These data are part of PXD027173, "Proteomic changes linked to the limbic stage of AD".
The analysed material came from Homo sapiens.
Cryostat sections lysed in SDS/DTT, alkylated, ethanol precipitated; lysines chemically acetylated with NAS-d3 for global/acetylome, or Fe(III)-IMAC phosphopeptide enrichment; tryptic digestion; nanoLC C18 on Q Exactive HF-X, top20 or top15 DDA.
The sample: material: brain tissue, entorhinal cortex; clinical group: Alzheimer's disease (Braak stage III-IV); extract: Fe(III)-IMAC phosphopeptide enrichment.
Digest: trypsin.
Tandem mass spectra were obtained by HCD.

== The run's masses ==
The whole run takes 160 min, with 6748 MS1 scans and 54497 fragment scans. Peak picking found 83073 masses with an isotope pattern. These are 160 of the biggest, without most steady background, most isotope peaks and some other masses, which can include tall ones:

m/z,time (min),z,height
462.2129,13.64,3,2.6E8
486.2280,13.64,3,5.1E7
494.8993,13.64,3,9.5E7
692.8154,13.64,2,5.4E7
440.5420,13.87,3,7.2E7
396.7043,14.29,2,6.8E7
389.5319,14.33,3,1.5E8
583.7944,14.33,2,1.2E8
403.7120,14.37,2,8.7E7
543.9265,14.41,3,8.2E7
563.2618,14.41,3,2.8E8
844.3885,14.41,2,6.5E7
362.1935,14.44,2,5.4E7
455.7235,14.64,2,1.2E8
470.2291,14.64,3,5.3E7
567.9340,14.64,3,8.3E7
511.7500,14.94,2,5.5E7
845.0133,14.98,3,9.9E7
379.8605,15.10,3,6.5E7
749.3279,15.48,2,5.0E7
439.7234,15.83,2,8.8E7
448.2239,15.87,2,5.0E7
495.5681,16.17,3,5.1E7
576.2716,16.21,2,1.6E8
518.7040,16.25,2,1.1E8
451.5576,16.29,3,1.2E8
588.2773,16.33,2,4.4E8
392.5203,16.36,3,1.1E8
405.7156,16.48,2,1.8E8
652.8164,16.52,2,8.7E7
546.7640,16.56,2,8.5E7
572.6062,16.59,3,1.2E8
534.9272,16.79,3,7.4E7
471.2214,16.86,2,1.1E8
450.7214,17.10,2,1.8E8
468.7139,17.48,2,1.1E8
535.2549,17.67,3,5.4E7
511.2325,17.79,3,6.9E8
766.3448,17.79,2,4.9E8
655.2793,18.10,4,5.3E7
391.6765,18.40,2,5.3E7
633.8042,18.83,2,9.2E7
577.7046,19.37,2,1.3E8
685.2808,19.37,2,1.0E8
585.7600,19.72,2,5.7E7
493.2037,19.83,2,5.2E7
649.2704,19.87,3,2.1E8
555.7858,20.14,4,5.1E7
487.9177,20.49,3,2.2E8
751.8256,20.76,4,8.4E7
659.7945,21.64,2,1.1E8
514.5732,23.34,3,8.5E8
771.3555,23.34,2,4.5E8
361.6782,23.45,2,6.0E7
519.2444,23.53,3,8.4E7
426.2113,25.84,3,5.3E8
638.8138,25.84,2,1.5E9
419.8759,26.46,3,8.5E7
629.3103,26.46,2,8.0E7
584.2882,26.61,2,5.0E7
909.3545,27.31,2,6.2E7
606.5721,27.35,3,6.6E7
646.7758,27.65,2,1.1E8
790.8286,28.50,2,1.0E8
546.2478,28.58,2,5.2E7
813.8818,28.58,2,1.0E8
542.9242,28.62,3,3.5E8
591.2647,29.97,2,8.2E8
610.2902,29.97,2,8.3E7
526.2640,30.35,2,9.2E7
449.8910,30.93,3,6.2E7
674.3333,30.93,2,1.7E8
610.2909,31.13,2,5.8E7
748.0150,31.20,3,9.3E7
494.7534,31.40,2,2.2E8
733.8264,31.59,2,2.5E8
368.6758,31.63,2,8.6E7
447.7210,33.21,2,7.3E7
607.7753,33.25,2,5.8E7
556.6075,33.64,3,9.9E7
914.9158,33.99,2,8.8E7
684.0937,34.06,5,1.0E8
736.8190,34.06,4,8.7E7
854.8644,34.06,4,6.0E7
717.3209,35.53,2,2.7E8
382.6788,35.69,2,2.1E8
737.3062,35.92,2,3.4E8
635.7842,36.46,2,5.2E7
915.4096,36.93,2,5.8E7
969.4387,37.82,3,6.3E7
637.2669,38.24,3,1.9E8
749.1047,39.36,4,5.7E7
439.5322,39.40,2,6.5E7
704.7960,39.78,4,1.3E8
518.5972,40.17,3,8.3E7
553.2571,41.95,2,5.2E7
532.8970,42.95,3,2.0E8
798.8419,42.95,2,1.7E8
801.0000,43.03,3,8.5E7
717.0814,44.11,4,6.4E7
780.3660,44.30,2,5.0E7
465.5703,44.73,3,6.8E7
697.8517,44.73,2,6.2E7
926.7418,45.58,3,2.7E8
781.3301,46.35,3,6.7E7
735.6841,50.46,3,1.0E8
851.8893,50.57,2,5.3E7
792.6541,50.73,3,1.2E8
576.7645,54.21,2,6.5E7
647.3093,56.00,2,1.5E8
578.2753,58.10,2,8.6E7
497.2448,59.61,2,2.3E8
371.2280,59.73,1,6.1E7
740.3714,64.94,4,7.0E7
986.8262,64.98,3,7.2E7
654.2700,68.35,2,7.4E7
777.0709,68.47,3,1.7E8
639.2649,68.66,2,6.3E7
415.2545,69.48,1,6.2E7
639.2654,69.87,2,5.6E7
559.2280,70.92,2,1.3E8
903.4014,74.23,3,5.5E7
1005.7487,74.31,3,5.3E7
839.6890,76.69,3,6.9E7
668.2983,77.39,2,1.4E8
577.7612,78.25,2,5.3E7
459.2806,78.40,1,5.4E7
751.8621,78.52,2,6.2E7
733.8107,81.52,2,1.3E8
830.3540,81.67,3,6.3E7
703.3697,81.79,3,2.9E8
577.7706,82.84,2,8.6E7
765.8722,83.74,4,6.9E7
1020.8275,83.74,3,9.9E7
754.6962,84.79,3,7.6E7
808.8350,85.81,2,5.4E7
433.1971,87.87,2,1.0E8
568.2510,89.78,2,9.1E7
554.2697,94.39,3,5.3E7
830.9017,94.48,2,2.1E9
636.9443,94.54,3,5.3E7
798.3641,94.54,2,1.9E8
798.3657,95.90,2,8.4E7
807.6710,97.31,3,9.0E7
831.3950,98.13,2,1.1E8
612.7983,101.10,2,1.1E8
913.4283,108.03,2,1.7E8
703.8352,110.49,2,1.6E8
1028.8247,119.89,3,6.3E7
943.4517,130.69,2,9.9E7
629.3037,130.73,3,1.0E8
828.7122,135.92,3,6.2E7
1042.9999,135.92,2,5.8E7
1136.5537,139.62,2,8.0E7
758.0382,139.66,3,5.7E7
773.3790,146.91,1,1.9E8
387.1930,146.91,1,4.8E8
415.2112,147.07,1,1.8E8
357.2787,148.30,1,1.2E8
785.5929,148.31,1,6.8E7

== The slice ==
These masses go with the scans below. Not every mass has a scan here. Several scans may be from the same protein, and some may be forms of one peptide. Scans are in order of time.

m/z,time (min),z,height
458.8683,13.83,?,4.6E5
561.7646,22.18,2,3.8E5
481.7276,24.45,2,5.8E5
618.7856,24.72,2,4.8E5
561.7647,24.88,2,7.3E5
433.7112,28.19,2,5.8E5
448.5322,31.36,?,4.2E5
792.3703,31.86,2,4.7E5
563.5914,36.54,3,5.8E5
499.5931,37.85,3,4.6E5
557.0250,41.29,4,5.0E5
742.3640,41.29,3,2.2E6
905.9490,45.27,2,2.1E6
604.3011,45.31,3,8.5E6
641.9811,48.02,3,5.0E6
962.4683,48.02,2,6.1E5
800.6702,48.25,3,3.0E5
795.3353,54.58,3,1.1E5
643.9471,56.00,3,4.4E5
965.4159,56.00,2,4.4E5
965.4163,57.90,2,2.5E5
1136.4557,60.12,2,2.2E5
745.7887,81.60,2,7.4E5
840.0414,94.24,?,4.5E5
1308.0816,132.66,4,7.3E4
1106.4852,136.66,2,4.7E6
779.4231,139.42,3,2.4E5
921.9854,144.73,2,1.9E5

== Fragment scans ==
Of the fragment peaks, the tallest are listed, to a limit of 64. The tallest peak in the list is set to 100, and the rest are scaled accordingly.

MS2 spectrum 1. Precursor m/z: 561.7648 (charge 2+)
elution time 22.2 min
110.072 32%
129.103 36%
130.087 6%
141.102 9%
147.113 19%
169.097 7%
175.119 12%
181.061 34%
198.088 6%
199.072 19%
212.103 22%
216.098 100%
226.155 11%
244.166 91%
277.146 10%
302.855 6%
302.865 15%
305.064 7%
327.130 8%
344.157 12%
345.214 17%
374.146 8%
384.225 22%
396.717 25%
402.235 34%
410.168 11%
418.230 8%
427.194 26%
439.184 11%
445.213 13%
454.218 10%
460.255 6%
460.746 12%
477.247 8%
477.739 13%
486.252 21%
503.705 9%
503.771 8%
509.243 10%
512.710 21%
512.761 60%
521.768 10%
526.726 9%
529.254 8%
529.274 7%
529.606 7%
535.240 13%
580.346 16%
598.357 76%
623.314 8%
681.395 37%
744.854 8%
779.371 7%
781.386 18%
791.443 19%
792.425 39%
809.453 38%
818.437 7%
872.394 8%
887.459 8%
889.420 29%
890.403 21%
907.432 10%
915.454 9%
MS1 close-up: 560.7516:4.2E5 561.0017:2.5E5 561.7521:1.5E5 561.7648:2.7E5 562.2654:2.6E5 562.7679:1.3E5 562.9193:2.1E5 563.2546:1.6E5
Annotated peaks:
129.103	y1-H2O
130.087	y1-NH3
147.113	y1
198.088	b2-H2O
199.072	b2-NH3
216.098	b2
226.155	y2-H2O
244.166	y2
327.130	b3-NH3
344.157	b3
345.214	y3
384.225	y4-H2O
402.235	y4
427.194	b4-H3PO4
445.213	y8-H2O(2+)
454.218	y8(2+)
509.243	y9-H2O(2+)
580.346	y6-H2O
598.357	y6
623.314	b6-H3PO4
681.395	y7-H3PO4
779.371	y7
781.386	b8-H3PO4
809.453	y8-H3PO4
889.420	y8-H2O
890.403	y8-NH3
907.432	y8
Putative peptide: SQQT[Phospho]PVGTPK
Estimated confidence: 99%

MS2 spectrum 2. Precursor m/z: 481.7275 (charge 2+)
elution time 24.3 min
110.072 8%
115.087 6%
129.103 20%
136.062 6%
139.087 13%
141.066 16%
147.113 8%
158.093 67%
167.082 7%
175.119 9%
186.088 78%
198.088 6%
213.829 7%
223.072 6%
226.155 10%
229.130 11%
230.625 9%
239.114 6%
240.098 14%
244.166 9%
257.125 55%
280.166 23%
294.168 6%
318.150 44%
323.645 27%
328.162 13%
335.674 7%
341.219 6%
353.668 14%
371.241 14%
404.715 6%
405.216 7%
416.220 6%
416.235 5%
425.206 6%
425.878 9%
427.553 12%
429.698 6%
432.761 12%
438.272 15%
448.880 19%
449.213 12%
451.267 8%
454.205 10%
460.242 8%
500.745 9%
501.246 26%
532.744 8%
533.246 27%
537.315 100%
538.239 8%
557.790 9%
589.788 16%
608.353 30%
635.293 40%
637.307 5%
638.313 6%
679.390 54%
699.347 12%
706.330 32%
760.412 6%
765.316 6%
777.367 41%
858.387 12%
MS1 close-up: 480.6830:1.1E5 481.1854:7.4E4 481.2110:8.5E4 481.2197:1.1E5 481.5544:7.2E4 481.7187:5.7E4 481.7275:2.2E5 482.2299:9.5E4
Annotated peaks:
158.093	a2
175.119	y1
186.088	b2
229.130	a3
239.114	b3-H2O
240.098	b3-NH3
257.125	b3
318.150	y5(2+)
328.162	b4
353.668	y6(2+)
371.241	y3
537.315	y5-H3PO4
538.239	y4
608.353	y6-H3PO4
635.293	y5
679.390	y7-H3PO4
706.330	y6
777.367	y7
Putative peptide: NAAAPS[Phospho]PVR
Estimated confidence: 99%

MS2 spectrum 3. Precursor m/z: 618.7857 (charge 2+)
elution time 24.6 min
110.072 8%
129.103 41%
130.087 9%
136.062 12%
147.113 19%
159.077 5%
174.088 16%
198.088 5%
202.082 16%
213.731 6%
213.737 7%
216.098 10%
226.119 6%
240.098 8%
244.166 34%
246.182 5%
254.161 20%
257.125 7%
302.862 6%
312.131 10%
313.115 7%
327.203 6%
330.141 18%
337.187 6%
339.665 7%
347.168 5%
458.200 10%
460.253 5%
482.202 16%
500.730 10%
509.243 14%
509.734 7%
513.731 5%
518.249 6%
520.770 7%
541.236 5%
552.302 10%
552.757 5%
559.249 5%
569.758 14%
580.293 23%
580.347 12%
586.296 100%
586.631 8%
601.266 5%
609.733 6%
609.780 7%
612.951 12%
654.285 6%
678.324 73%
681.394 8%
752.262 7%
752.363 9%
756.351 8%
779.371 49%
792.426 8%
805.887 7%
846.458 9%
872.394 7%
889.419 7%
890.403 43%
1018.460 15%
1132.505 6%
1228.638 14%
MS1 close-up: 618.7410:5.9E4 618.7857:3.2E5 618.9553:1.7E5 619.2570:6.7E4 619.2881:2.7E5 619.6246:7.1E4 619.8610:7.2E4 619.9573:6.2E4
Compared with scan 1, this peptide measures about 114.04 Da heavier. The peaks in common include scan 1's y1, y2 and y7. Moved by the same mass: scan 1's b2 to 330.141 (b3 here), b3 to 458.200 (b4 here).
Annotated peaks:
129.103	y1-H2O
130.087	y1-NH3
147.113	y1
174.088	a2
198.088	int(SQ-H2O)
202.082	b2
216.098	int(SQ)
244.166	y2
257.125	int(QQ)
312.131	b3-H2O
313.115	b3-NH3
327.203	y3-H3PO4
330.141	b3
339.665	y6(2+)
458.200	b4
482.202	y4
509.243	y9-H2O(2+)
509.734	y9-NH3(2+)
518.249	y9(2+)
541.236	b5-H2O
552.757	y10-H2O(2+)
559.249	b5
580.347	y6-H3PO4
609.780	p-H2O(2+)
678.324	y6
681.394	y7-H3PO4
779.371	y7
889.419	y8-H2O
890.403	y8-NH3
1018.460	y9-NH3
Putative peptide: NSQQTPVGT[Phospho]PK
Estimated confidence: 99%

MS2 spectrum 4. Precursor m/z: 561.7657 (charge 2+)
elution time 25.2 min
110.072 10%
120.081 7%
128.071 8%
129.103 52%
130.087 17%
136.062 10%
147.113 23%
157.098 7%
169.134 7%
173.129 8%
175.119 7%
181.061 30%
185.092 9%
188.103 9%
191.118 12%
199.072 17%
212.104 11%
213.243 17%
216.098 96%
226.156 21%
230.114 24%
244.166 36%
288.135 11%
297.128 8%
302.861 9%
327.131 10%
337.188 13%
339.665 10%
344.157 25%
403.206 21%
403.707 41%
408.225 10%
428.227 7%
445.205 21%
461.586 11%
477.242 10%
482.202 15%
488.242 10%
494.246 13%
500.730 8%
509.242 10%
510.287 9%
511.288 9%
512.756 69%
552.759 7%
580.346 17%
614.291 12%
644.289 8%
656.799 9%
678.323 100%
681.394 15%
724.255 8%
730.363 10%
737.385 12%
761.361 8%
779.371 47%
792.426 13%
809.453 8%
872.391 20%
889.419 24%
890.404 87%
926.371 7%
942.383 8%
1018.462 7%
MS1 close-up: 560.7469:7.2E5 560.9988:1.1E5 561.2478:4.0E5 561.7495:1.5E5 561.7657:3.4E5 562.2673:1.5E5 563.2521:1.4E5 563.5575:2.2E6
The same precursor as scan 1, but 3 min later. A modification may sit on another residue here, which would move the fragments between the two sites. Shared peaks include that scan's b2, b3, y1, y2 and y7.
Annotated peaks:
129.103	y1-H2O
130.087	y1-NH3
147.113	y1
157.098	int(VG)
188.103	a2
199.072	b2-NH3
212.104	int(QT-H2O)
216.098	b2
226.156	y2-H2O
230.114	int(QT)
244.166	y2
327.131	b3-NH3
339.665	y6(2+)
344.157	b3
445.205	b4
482.202	y4
509.242	y9-H2O(2+)
552.759	p-H2O(2+)
580.346	y6-H3PO4
678.323	y6
681.394	y7-H3PO4
761.361	y7-H2O
779.371	y7
809.453	y8-H3PO4
889.419	y8-H2O
890.404	y8-NH3
1018.462	y9-NH3
Putative peptide: SQQTPVGT[Phospho]PK
Estimated confidence: 99%

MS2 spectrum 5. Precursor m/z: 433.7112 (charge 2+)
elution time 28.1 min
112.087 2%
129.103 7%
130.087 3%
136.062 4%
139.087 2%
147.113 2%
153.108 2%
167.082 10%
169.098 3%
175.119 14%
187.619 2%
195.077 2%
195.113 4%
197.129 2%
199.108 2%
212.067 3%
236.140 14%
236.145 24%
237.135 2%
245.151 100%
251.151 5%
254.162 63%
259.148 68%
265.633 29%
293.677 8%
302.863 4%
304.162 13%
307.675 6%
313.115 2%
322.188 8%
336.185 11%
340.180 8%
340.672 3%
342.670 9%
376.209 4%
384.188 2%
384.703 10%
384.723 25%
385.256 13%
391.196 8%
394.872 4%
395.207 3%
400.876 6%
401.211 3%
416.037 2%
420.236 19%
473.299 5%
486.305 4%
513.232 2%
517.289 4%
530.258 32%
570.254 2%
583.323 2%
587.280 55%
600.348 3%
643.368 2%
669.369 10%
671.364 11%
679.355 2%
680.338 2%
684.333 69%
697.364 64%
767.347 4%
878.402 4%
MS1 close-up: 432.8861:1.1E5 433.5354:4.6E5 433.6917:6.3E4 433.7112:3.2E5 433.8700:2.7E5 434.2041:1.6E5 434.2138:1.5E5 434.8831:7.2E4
Annotated peaks:
112.087	imm R-NH3
169.098	b2-H3PO4
175.119	y1
384.188	b4-H3PO4
384.723	p-H3PO4(2+)
385.256	y3
486.305	y4
583.323	y5-NH3
600.348	y5
669.369	y6-H3PO4
767.347	y6
Putative peptide: VS[Phospho]NTPLR
Estimated confidence: 90%

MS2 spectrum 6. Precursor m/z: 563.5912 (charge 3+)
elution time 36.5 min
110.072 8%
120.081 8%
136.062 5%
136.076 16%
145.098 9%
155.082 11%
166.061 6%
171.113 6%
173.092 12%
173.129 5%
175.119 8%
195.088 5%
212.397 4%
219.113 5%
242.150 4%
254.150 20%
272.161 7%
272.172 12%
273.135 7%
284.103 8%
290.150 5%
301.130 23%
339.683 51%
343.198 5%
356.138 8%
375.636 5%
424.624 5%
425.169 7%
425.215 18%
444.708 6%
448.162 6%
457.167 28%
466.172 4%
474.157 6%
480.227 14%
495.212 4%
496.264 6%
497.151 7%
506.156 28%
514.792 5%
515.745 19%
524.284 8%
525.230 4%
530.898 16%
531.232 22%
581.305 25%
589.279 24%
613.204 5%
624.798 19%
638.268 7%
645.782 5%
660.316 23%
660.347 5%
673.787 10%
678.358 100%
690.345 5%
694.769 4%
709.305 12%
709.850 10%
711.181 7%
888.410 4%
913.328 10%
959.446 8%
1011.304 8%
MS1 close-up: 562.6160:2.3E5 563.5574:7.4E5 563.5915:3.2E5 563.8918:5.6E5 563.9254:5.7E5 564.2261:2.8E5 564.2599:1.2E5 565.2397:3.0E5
Annotated peaks:
110.072	imm H
120.081	imm F
145.098	a2
155.082	b2-H2O
173.092	b2
175.119	y1
242.150	int(VAA)
254.150	b3-H2O
272.161	b3
272.172	y2
290.150	int(AAF)
343.198	b4
444.708	y8-H3PO4(2+)
480.227	y9-H3PO4(2+)
496.264	y4
515.745	y10-H3PO4(2+)
589.279	y11-H3PO4(2+)
624.798	y12-H3PO4(2+)
638.268	y11(2+)
660.316	b14-H3PO4(2+)
673.787	y12(2+)
690.345	y6
709.305	b14(2+)
709.850	y14-H3PO4(2+)
888.410	y8-H3PO4
959.446	y9-H3PO4
Putative peptide: ATVAAFAAS[Phospho]EGHSHPR
Estimated confidence: 99%

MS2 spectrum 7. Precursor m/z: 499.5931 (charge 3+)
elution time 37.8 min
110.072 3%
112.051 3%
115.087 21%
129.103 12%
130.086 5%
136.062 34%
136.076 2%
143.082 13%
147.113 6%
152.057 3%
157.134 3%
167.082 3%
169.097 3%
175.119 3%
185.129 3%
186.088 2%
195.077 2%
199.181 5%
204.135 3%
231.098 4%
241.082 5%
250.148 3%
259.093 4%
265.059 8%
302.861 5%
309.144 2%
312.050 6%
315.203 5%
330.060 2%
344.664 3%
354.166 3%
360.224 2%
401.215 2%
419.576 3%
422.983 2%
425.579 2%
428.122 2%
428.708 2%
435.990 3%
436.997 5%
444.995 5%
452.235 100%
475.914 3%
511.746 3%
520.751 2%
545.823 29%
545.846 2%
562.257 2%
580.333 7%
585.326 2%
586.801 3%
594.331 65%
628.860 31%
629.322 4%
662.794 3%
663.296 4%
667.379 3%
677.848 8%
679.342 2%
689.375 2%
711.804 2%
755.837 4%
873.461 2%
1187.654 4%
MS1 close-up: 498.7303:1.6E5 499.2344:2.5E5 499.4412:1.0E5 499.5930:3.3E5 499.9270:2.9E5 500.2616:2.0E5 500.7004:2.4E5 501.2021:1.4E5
Annotated peaks:
115.087	a2
129.103	y1-H2O
130.086	y1-NH3
143.082	b2
147.113	y1
250.148	y5(2+)
315.203	y3
452.235	y13(3+)
475.914	y14(3+)
545.823	y11(2+)
580.333	y12-H3PO4(2+)
628.860	y13-H3PO4(2+)
629.322	y12(2+)
667.379	y7
677.848	y13(2+)
Putative peptide: AAPS[Phospho]PVRAPAPSPAK
Estimated confidence: 99%

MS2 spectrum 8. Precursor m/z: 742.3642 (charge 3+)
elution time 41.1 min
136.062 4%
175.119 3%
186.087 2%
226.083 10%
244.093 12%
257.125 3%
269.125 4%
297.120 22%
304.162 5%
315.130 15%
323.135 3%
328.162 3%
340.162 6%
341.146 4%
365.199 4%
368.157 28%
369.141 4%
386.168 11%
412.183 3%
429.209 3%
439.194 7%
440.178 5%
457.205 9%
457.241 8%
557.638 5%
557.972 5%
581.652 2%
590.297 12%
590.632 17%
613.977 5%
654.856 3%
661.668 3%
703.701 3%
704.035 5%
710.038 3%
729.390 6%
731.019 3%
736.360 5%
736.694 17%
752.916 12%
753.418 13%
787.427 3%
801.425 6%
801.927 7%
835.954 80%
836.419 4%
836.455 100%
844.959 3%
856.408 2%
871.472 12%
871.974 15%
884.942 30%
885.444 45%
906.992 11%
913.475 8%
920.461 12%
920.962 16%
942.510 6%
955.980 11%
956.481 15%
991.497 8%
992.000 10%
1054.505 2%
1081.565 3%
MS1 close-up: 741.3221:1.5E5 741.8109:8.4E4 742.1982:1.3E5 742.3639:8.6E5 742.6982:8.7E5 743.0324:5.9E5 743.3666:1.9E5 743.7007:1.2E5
Annotated peaks:
175.119	y1
186.087	int(NA)
226.083	b2-H2O
244.093	b2
257.125	int(NAA)
297.120	b3-H2O
304.162	y2
315.130	b3
328.162	int(NAAA)
365.199	y6(2+)
368.157	b4-H2O
369.141	b4-NH3
386.168	b4
429.209	a5
439.194	b5-H2O
440.178	b5-NH3
457.205	b5
457.241	y8(2+)
654.856	y12(2+)
729.390	y6
736.360	p-H2O(3+)
736.694	p-NH3(3+)
752.916	y14(2+)
753.418	y14(2+) M+1
787.427	y15-H3PO4(2+)
835.954	y16-H3PO4(2+)
836.419	y15(2+)
836.455	y16-H3PO4(2+) M+1
871.472	y17-H3PO4(2+)
871.974	y17-H3PO4(2+) M+1
884.942	y16(2+)
885.444	y16(2+) M+1
906.992	y18-H3PO4(2+)
913.475	y8
920.461	y17(2+)
920.962	y17(2+) M+1
942.510	y19-H3PO4(2+)
955.980	y18(2+)
956.481	y18(2+) M+1
991.497	y19(2+)
992.000	y19(2+) M+1
1081.565	y10
Putative peptide: ENAAAPS[Phospho]PVRAPAPSPAKEER
Estimated confidence: 99%

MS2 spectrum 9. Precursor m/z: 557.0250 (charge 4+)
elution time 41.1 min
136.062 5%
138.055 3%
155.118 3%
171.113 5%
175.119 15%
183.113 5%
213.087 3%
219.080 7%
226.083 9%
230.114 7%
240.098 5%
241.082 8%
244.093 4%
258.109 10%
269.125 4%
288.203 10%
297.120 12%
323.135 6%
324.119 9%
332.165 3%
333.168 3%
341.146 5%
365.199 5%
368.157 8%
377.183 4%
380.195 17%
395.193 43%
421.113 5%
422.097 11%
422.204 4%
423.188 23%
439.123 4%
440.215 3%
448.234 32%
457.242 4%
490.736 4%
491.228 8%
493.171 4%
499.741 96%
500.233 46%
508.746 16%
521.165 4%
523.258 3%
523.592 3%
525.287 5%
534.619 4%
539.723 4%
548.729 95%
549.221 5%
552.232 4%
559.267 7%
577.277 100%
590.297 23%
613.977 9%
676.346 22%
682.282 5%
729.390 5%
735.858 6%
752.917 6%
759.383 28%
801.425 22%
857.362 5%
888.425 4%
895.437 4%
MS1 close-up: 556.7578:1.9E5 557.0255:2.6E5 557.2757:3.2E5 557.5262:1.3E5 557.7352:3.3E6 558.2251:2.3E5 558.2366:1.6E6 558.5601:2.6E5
The same neutral mass as scan 8, in a different charge state and at about the same time. Shared peaks include that scan's b2, y1, y6, y6(2+), y8(2+) and y14(2+).
Annotated peaks:
175.119	y1
226.083	b2-H2O
244.093	b2
297.120	b3-H2O
365.199	y6(2+)
368.157	b4-H2O
448.234	y8-H2O(2+)
457.242	y8(2+)
590.297	y16(3+)
613.977	y17(3+)
729.390	y6
752.917	y14(2+)
888.425	b18-NH3(2+)
Putative peptide: ENAAAPS[Phospho]PVRAPAPSPAKEER
Estimated confidence: 80%
Other possibilities: ENAAAPSPVRAPAPS[Phospho]PAKEER (confidence 5%)

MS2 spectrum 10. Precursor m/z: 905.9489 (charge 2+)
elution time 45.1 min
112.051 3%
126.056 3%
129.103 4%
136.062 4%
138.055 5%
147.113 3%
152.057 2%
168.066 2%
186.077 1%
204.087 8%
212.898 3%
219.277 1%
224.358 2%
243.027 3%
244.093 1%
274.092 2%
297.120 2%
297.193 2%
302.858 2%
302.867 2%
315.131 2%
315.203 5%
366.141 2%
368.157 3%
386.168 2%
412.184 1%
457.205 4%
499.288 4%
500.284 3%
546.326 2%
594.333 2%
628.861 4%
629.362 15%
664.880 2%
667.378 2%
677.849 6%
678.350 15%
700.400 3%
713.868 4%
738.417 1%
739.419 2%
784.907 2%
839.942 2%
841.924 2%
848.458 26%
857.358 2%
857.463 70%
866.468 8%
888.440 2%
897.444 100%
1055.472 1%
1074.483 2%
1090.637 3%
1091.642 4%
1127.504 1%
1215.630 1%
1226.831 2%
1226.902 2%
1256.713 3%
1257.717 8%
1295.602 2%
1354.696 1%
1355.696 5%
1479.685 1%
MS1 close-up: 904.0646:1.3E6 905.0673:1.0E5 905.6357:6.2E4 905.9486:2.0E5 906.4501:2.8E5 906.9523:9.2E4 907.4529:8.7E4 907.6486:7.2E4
Against scan 7, this peptide measures about 314.13 Da heavier. Recurring here: scan 7's y1, y3, y7 and y13(2+). Shifted by that mass: scan 7's b2 to 457.205 (b5 here).
Annotated peaks:
129.103	y1-H2O
147.113	y1
244.093	b2
297.120	b3-H2O
297.193	y3-H2O
315.131	b3
315.203	y3
368.157	b4-H2O
386.168	b4
457.205	b5
499.288	y5
628.861	y13-H3PO4(2+)
667.378	y7
677.849	y13(2+)
738.417	y8
1055.472	b10-H2O
1090.637	y11
1091.642	y11 M+1
1256.713	y13-H3PO4
1354.696	y13
Putative peptide: ENAAAPS[Phospho]PVRAPAPSPAK
Estimated confidence: 99%

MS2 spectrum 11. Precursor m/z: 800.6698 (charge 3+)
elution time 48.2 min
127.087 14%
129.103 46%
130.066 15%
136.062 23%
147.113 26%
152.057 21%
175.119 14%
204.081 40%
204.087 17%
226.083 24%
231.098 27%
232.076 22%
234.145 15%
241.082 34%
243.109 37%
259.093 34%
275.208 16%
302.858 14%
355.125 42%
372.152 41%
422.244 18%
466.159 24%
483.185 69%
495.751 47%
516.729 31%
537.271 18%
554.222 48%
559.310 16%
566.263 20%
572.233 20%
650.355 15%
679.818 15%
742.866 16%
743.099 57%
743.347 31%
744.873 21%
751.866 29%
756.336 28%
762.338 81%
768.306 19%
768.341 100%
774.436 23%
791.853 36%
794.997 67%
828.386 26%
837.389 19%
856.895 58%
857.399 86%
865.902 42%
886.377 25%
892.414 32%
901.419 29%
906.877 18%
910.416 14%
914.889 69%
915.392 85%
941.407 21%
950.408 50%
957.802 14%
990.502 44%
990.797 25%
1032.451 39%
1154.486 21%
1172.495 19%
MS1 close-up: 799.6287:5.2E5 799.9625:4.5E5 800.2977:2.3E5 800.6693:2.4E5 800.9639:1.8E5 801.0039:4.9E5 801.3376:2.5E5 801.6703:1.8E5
Annotated peaks:
129.103	y1-H2O
147.113	y1
231.098	a2
241.082	b2-H2O
259.093	b2
275.208	y2
355.125	b3-H2O
372.152	int(ENQ)
422.244	y3
483.185	b4-H2O
495.751	y8(2+)
537.271	y4
554.222	b5-H2O
572.233	b5
650.355	y5
794.997	p-NH3(3+)
837.389	y15-H3PO4(2+)
865.902	y16-H3PO4(2+)
886.377	y15(2+)
901.419	y17-H3PO4(2+)
914.889	y16(2+)
915.392	y16(2+) M+1
941.407	y17-H2O(2+)
950.408	y17(2+)
990.502	y8
Putative peptide: EENQAGPEATTS[Phospho]DPQDLDM[Oxidation]KK
Estimated confidence: 45%
Other possibilities: EENQAGPEATT[Phospho]SDPQDLDM[Oxidation]KK (confidence 25%); EENQAGPEAT[Phospho]TSDPQDLDM[Oxidation]KK (confidence 25%)

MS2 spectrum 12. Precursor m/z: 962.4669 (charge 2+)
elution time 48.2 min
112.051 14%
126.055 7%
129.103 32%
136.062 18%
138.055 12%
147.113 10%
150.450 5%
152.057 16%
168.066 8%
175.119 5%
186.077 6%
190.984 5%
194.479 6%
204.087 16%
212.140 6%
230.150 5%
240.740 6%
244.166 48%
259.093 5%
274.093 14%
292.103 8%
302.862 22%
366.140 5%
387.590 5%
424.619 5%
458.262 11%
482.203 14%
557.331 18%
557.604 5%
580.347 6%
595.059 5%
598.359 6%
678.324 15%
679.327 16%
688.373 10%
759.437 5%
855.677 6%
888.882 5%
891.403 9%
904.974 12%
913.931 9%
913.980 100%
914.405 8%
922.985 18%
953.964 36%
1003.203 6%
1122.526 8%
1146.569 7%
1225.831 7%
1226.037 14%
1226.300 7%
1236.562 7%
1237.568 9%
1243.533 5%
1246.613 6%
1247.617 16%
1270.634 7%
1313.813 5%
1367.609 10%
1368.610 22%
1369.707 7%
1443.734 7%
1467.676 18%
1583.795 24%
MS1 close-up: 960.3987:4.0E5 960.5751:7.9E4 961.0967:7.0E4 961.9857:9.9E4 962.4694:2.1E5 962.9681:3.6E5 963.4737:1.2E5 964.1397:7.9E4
Compared with scan 3, this peptide measures about 687.36 Da heavier. The peaks in common include that scan's y1, y2, y4 and y6. Shifted by that mass: scan 3's b5 to 1246.613 (b11 here).
Annotated peaks:
129.103	y1-H2O
147.113	y1
212.140	b2-H2O
230.150	b2
244.166	y2
458.262	b4
482.203	y4
557.331	b5
580.347	y6-H3PO4
678.324	y6
688.373	b6
1122.526	y10
1236.562	y11
1237.568	y11 M+1
1246.613	b11
1367.609	y12
Putative peptide: KTEVVMNSQQTPVGT[Phospho]PK
Estimated confidence: 99%

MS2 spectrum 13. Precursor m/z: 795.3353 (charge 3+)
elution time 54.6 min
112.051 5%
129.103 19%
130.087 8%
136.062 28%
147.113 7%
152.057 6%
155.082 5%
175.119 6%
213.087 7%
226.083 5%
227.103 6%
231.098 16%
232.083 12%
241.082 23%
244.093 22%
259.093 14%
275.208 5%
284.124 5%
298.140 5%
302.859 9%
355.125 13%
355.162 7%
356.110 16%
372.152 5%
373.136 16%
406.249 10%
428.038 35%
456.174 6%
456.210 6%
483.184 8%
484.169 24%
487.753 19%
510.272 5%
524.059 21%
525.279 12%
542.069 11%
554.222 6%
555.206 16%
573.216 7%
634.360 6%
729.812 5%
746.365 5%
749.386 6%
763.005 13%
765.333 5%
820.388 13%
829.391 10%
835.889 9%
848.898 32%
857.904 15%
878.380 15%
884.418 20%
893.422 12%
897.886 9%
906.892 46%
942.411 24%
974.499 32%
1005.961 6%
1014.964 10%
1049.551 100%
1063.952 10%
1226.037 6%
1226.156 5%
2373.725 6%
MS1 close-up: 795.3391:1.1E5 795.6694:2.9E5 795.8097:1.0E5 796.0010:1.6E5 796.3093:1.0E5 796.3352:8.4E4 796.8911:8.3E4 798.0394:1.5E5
Annotated peaks:
129.103	y1-H2O
130.087	y1-NH3
147.113	y1
155.082	int(GP)
213.087	int(DP)
226.083	int(EN-H2O)
227.103	int(PE)
231.098	a2
241.082	b2-H2O
244.093	int(EN)
259.093	b2
275.208	y2
284.124	int(GPE)
298.140	int(PEA)
355.125	b3-H2O
355.162	int(AGPE)
356.110	b3-NH3
372.152	int(ENQ)
373.136	b3
406.249	y3
456.174	int(DPQD)
483.184	b4-H2O
484.169	b4-NH3
487.753	y8(2+)
554.222	b5-H2O
555.206	b5-NH3
634.360	y5
729.812	y12(2+)
749.386	y6
765.333	y13(2+)
829.391	y15-H3PO4(2+)
857.904	y16-H3PO4(2+)
878.380	y15(2+)
893.422	y17-H3PO4(2+)
897.886	y16-H2O(2+)
906.892	y16(2+)
942.411	y17(2+)
974.499	y8
Putative peptide: EENQAGPEATTS[Phospho]DPQDLDMKK
Estimated confidence: 45%
Other possibilities: EENQAGPEAT[Phospho]TSDPQDLDMKK (confidence 30%); EENQAGPEATT[Phospho]SDPQDLDMKK (confidence 25%)

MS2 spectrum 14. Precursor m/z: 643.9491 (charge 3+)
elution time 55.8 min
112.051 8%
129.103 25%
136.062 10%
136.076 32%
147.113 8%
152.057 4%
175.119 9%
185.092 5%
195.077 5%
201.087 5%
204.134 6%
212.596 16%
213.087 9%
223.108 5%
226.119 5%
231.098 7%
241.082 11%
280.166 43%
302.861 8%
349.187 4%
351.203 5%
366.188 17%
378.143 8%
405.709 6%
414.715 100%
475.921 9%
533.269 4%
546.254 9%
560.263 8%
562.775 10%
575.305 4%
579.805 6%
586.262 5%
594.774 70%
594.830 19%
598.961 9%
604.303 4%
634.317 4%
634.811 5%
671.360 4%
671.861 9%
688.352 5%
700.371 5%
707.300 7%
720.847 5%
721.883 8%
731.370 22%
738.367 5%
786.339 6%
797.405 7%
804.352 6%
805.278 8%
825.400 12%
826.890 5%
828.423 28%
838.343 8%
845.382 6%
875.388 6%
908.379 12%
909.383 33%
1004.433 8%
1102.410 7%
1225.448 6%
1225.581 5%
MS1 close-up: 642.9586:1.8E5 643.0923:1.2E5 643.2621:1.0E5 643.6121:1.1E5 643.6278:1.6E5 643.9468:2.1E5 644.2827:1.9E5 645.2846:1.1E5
Annotated peaks:
175.119	y1
366.188	y7(2+)
405.709	y8-H2O(2+)
414.715	y8(2+)
533.269	y5
634.317	y6
731.370	y7
804.352	b9-H3PO4
828.423	y8
875.388	b10-H3PO4
1004.433	b11-H3PO4
1102.410	b11
1225.581	y13-H3PO4
Putative peptide: EPAPPN[Deamidated]GS[Phospho]AAEPPTEAASR
Estimated confidence: 90%

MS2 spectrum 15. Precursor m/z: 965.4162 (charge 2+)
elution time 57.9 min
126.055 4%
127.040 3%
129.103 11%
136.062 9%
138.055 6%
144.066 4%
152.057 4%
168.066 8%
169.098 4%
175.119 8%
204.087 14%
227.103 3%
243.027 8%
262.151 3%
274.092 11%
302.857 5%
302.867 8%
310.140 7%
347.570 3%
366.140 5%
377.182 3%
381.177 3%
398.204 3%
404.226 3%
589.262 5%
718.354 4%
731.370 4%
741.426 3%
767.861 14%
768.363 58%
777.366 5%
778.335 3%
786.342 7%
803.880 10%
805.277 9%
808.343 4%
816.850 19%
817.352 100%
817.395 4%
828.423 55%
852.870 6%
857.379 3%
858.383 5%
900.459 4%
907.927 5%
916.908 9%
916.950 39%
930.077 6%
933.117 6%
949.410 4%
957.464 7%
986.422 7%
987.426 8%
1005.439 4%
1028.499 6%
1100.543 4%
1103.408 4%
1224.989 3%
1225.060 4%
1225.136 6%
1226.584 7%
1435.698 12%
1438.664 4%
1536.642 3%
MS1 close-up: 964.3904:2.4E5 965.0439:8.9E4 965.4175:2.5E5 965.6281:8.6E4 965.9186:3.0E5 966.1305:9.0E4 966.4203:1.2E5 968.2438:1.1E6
The same neutral mass as scan 14, in a different charge state, but 2 min later. The peaks in common include scan 14's y1, y7 and y8.
Annotated peaks:
175.119	y1
227.103	b2
262.151	y2
310.140	int(PPN[Deamidated])
377.182	b4-H2O
381.177	int(APPN[Deamidated])
404.226	y4
589.262	b6-H2O
731.370	y7
767.861	y16-H3PO4(2+)
808.343	y16-NH3(2+)
816.850	y16(2+)
828.423	y8
957.464	y9
1028.499	y10
Putative peptide: EPAPPN[Deamidated]GS[Phospho]AAEPPTEAASR
Estimated confidence: 80%

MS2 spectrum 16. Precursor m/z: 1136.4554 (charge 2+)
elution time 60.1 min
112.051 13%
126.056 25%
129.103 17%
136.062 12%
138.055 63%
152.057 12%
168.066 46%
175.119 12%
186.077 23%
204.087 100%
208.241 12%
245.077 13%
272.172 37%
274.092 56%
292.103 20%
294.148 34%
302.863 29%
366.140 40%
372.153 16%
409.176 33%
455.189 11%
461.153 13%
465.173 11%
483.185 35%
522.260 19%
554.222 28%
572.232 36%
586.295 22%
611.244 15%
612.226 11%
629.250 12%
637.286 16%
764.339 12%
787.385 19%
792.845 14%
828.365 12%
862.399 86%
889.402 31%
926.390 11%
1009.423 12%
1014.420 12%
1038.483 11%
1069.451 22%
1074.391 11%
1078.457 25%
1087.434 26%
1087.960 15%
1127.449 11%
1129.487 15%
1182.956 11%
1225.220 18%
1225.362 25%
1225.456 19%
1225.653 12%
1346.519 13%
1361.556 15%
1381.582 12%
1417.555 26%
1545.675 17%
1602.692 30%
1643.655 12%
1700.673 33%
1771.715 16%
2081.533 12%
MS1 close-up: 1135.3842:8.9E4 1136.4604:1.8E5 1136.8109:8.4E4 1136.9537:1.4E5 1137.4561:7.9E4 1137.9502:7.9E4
Annotated peaks:
129.103	y1-H2O
294.148	y2
372.153	int(ENQ)
409.176	y3
483.185	b4-H2O
522.260	y4
554.222	b5-H2O
572.232	b5
611.244	b6-H2O
612.226	b6-NH3
629.250	b6
637.286	y5
862.399	y7
926.390	b9
1009.423	b10-H2O
1127.449	p-H2O(2+)
1346.519	y11
1417.555	y12
1545.675	y14-H3PO4
1602.692	y15-H3PO4
1643.655	y14
1700.673	y15
1771.715	y16
Putative peptide: EENQAGPEATTS[Phospho]DPQDLDM[Oxidation]K
Estimated confidence: 70%
Other possibilities: EENQAGPEATT[Phospho]SDPQDLDM[Oxidation]K (confidence 20%); EENQAGPEAT[Phospho]TSDPQDLDM[Oxidation]K (confidence 5%)

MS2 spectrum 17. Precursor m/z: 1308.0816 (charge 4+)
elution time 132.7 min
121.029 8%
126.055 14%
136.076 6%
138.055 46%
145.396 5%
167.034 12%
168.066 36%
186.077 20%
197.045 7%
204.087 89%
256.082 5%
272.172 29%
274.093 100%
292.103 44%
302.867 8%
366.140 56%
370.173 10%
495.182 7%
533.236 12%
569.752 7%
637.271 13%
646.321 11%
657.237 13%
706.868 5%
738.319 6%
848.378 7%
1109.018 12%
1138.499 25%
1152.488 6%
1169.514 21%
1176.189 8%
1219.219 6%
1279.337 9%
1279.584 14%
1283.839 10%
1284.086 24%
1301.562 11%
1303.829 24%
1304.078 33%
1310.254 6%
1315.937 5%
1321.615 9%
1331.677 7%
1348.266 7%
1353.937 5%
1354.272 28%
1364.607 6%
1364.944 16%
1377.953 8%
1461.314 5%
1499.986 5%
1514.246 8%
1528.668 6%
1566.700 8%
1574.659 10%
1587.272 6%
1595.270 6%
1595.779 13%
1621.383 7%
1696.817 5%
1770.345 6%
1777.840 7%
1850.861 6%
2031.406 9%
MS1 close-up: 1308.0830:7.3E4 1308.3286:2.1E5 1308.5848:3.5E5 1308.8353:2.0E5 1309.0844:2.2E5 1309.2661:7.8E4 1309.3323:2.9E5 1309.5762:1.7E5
Annotated peaks: -
Putative peptide: unknown

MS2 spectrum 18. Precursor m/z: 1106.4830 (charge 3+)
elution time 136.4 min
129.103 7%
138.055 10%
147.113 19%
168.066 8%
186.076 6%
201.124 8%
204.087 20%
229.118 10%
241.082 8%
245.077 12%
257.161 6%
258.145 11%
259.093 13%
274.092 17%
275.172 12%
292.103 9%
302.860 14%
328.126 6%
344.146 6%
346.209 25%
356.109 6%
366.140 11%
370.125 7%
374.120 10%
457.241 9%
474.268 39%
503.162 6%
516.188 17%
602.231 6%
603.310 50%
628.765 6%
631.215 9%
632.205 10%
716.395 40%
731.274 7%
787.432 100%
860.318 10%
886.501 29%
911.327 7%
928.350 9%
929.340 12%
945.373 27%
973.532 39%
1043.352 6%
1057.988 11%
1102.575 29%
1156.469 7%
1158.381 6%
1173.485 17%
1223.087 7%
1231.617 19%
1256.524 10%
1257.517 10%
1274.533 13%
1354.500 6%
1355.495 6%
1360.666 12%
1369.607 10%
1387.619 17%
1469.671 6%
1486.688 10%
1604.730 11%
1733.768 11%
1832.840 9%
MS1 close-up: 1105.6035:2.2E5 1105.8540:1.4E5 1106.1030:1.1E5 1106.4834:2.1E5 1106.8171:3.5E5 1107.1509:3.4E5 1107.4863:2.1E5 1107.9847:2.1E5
Annotated peaks:
129.103	y1-H2O
147.113	y1
201.124	int(ID-CO)
229.118	int(ID)
241.082	int(EE-H2O)
245.077	int(ED)
257.161	y2-H2O
258.145	y2-NH3
259.093	int(EE)
275.172	y2
328.126	b4-H3PO4
344.146	int(VED)
346.209	y3
356.109	int(EDE-H2O)
374.120	int(EDE)
457.241	y4-NH3
474.268	y4
503.162	int(EDEE)
516.188	b6-H3PO4
603.310	y5
631.215	b7-H3PO4
716.395	y6
787.432	y7
886.501	y8
945.373	b10-H3PO4
973.532	y9
1043.352	b10
1102.575	y10
1158.381	b11
1173.485	b12-H3PO4
1231.617	y11
1274.533	b13-H3PO4
1354.500	b13-H2O
1355.495	b13-NH3
1360.666	y12
1387.619	b14-H3PO4
1486.688	b15-H3PO4
1604.730	y14
1733.768	y15
1832.840	y16
Putative peptide: GSNS[Phospho]GMDSNIDLTIVEDEEEESVALEQAQK
Estimated confidence: 50%
Other possibilities: GS[Phospho]NSGMDSNIDLTIVEDEEEESVALEQAQK (confidence 35%); GSNSGMDS[Phospho]NIDLTIVEDEEEESVALEQAQK (confidence 10%)

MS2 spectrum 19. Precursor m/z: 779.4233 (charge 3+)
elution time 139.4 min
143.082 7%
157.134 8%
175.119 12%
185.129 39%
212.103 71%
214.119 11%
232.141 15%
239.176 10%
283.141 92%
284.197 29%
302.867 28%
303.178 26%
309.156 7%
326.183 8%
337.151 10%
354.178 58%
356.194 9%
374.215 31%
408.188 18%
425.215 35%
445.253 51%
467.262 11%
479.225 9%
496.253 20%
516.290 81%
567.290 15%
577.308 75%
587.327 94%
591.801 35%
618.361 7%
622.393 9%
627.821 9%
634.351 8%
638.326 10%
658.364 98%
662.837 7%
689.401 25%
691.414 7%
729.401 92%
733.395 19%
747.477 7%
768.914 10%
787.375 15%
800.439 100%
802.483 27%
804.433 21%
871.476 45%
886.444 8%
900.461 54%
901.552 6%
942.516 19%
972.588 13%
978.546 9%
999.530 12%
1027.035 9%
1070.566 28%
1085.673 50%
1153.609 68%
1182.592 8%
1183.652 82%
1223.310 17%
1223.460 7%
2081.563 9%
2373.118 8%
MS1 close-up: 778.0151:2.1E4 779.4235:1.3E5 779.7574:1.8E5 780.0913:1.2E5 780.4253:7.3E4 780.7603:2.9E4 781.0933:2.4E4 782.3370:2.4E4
Annotated peaks:
143.082	int(AA)
157.134	a2
175.119	y1
185.129	b2
212.103	int(PN)
214.119	int(AAA)
232.141	y2
283.141	int(PNA)
284.197	b3
303.178	y3
354.178	int(PNAA)
374.215	y4
425.215	int(PNAAA)
445.253	y5
496.253	int(PNAAAA)
516.290	y6
577.308	y14(2+)
587.327	y7
622.393	b7
658.364	y8
691.414	b8-H3PO4
729.401	y9
800.439	y10
871.476	y11
886.444	b9
901.552	b10-H3PO4
942.516	y12
972.588	b11-H3PO4
999.530	b10
1027.035	y23(2+)
1070.566	b11
1085.673	b12-H3PO4
1153.609	y14
1183.652	b12
Putative peptide: LAVPGALS[Phospho]PLAIPNAAAAAAAAAAGR
Estimated confidence: 99%

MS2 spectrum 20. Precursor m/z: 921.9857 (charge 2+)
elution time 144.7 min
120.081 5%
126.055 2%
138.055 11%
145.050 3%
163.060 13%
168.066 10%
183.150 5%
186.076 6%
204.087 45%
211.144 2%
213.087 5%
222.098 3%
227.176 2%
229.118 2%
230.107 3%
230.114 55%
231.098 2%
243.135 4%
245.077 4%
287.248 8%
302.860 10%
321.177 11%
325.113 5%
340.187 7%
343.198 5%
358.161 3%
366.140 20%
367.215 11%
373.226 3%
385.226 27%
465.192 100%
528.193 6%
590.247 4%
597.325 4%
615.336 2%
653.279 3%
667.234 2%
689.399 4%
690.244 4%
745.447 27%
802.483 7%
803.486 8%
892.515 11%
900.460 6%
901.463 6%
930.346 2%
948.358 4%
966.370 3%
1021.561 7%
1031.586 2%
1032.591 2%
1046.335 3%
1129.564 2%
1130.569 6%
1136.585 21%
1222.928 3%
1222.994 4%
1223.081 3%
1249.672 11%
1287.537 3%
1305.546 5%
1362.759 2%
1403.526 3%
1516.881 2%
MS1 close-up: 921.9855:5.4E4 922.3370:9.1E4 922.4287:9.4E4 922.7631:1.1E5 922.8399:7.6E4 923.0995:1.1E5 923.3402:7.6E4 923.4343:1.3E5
Annotated peaks:
213.087	b2-H2O
230.114	y2
231.098	b2
343.198	y3
597.325	b6-H2O
615.336	b6
1031.586	y11-H3PO4
1032.591	y11-H3PO4 M+1
1129.564	y11
Putative peptide: ETSLLAVPGALS[Phospho]PLAIPN
Estimated confidence: 35%

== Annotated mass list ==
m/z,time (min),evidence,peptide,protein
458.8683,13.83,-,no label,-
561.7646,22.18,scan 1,SQQT[Phospho]PVGTPK,PALM
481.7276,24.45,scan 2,NAAAPS[Phospho]PVR,PALM
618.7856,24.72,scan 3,NSQQTPVGT[Phospho]PK,PALM
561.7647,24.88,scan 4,SQQTPVGT[Phospho]PK,PALM
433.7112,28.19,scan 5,VS[Phospho]NTPLR,PALM
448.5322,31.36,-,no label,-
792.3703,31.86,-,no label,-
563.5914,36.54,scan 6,ATVAAFAAS[Phospho]EGHSHPR,LIN7A (or a close relative)
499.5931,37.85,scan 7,AAPS[Phospho]PVRAPAPSPAK,PALM
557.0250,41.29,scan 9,ENAAAPS[Phospho]PVRAPAPSPAKEER (site uncertain),PALM
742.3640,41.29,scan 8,ENAAAPS[Phospho]PVRAPAPSPAKEER,PALM
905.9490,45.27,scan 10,ENAAAPS[Phospho]PVRAPAPSPAK,PALM
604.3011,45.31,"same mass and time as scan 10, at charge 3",ENAAAPS[Phospho]PVRAPAPSPAK,PALM
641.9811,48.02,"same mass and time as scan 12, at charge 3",KTEVVMNSQQTPVGT[Phospho]PK,PALM
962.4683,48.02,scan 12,KTEVVMNSQQTPVGT[Phospho]PK,PALM
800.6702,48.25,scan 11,EENQAGPEATTS[Phospho]DPQDLDM[Oxidation]KK (site uncertain),PALM
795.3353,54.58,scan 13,EENQAGPEATTS[Phospho]DPQDLDMKK (site uncertain),PALM
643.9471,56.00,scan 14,EPAPPN[Deamidated]GS[Phospho]AAEPPTEAASR,PALM
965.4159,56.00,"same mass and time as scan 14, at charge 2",EPAPPN[Deamidated]GS[Phospho]AAEPPTEAASR,PALM
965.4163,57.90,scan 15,EPAPPN[Deamidated]GS[Phospho]AAEPPTEAASR (uncertain),"PALM, if the peptide is right"
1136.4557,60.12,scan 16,EENQAGPEATTS[Phospho]DPQDLDM[Oxidation]K (site uncertain),PALM
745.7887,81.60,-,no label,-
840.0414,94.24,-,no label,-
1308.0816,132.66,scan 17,no label,-
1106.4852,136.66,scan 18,GSNS[Phospho]GMDSNIDLTIVEDEEEESVALEQAQK (site uncertain),CAVIN2
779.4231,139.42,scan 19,LAVPGALS[Phospho]PLAIPNAAAAAAAAAAGR,PTBP2
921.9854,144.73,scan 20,ETSLLAVPGALS[Phospho]PLAIPN (only a guess),"PTBP2, if the peptide is right"

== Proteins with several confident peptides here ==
- Scans 1, 2, 3, 4, 5, 7, 8, 9, 10, 11, 12, 13, 14 and 16: 11 peptides of Paralemmin-1 (PALM, O75781). These scans cover residues 110-147, 151-157 and 339-378 of its 387 residues. Scan 15 may belong here too.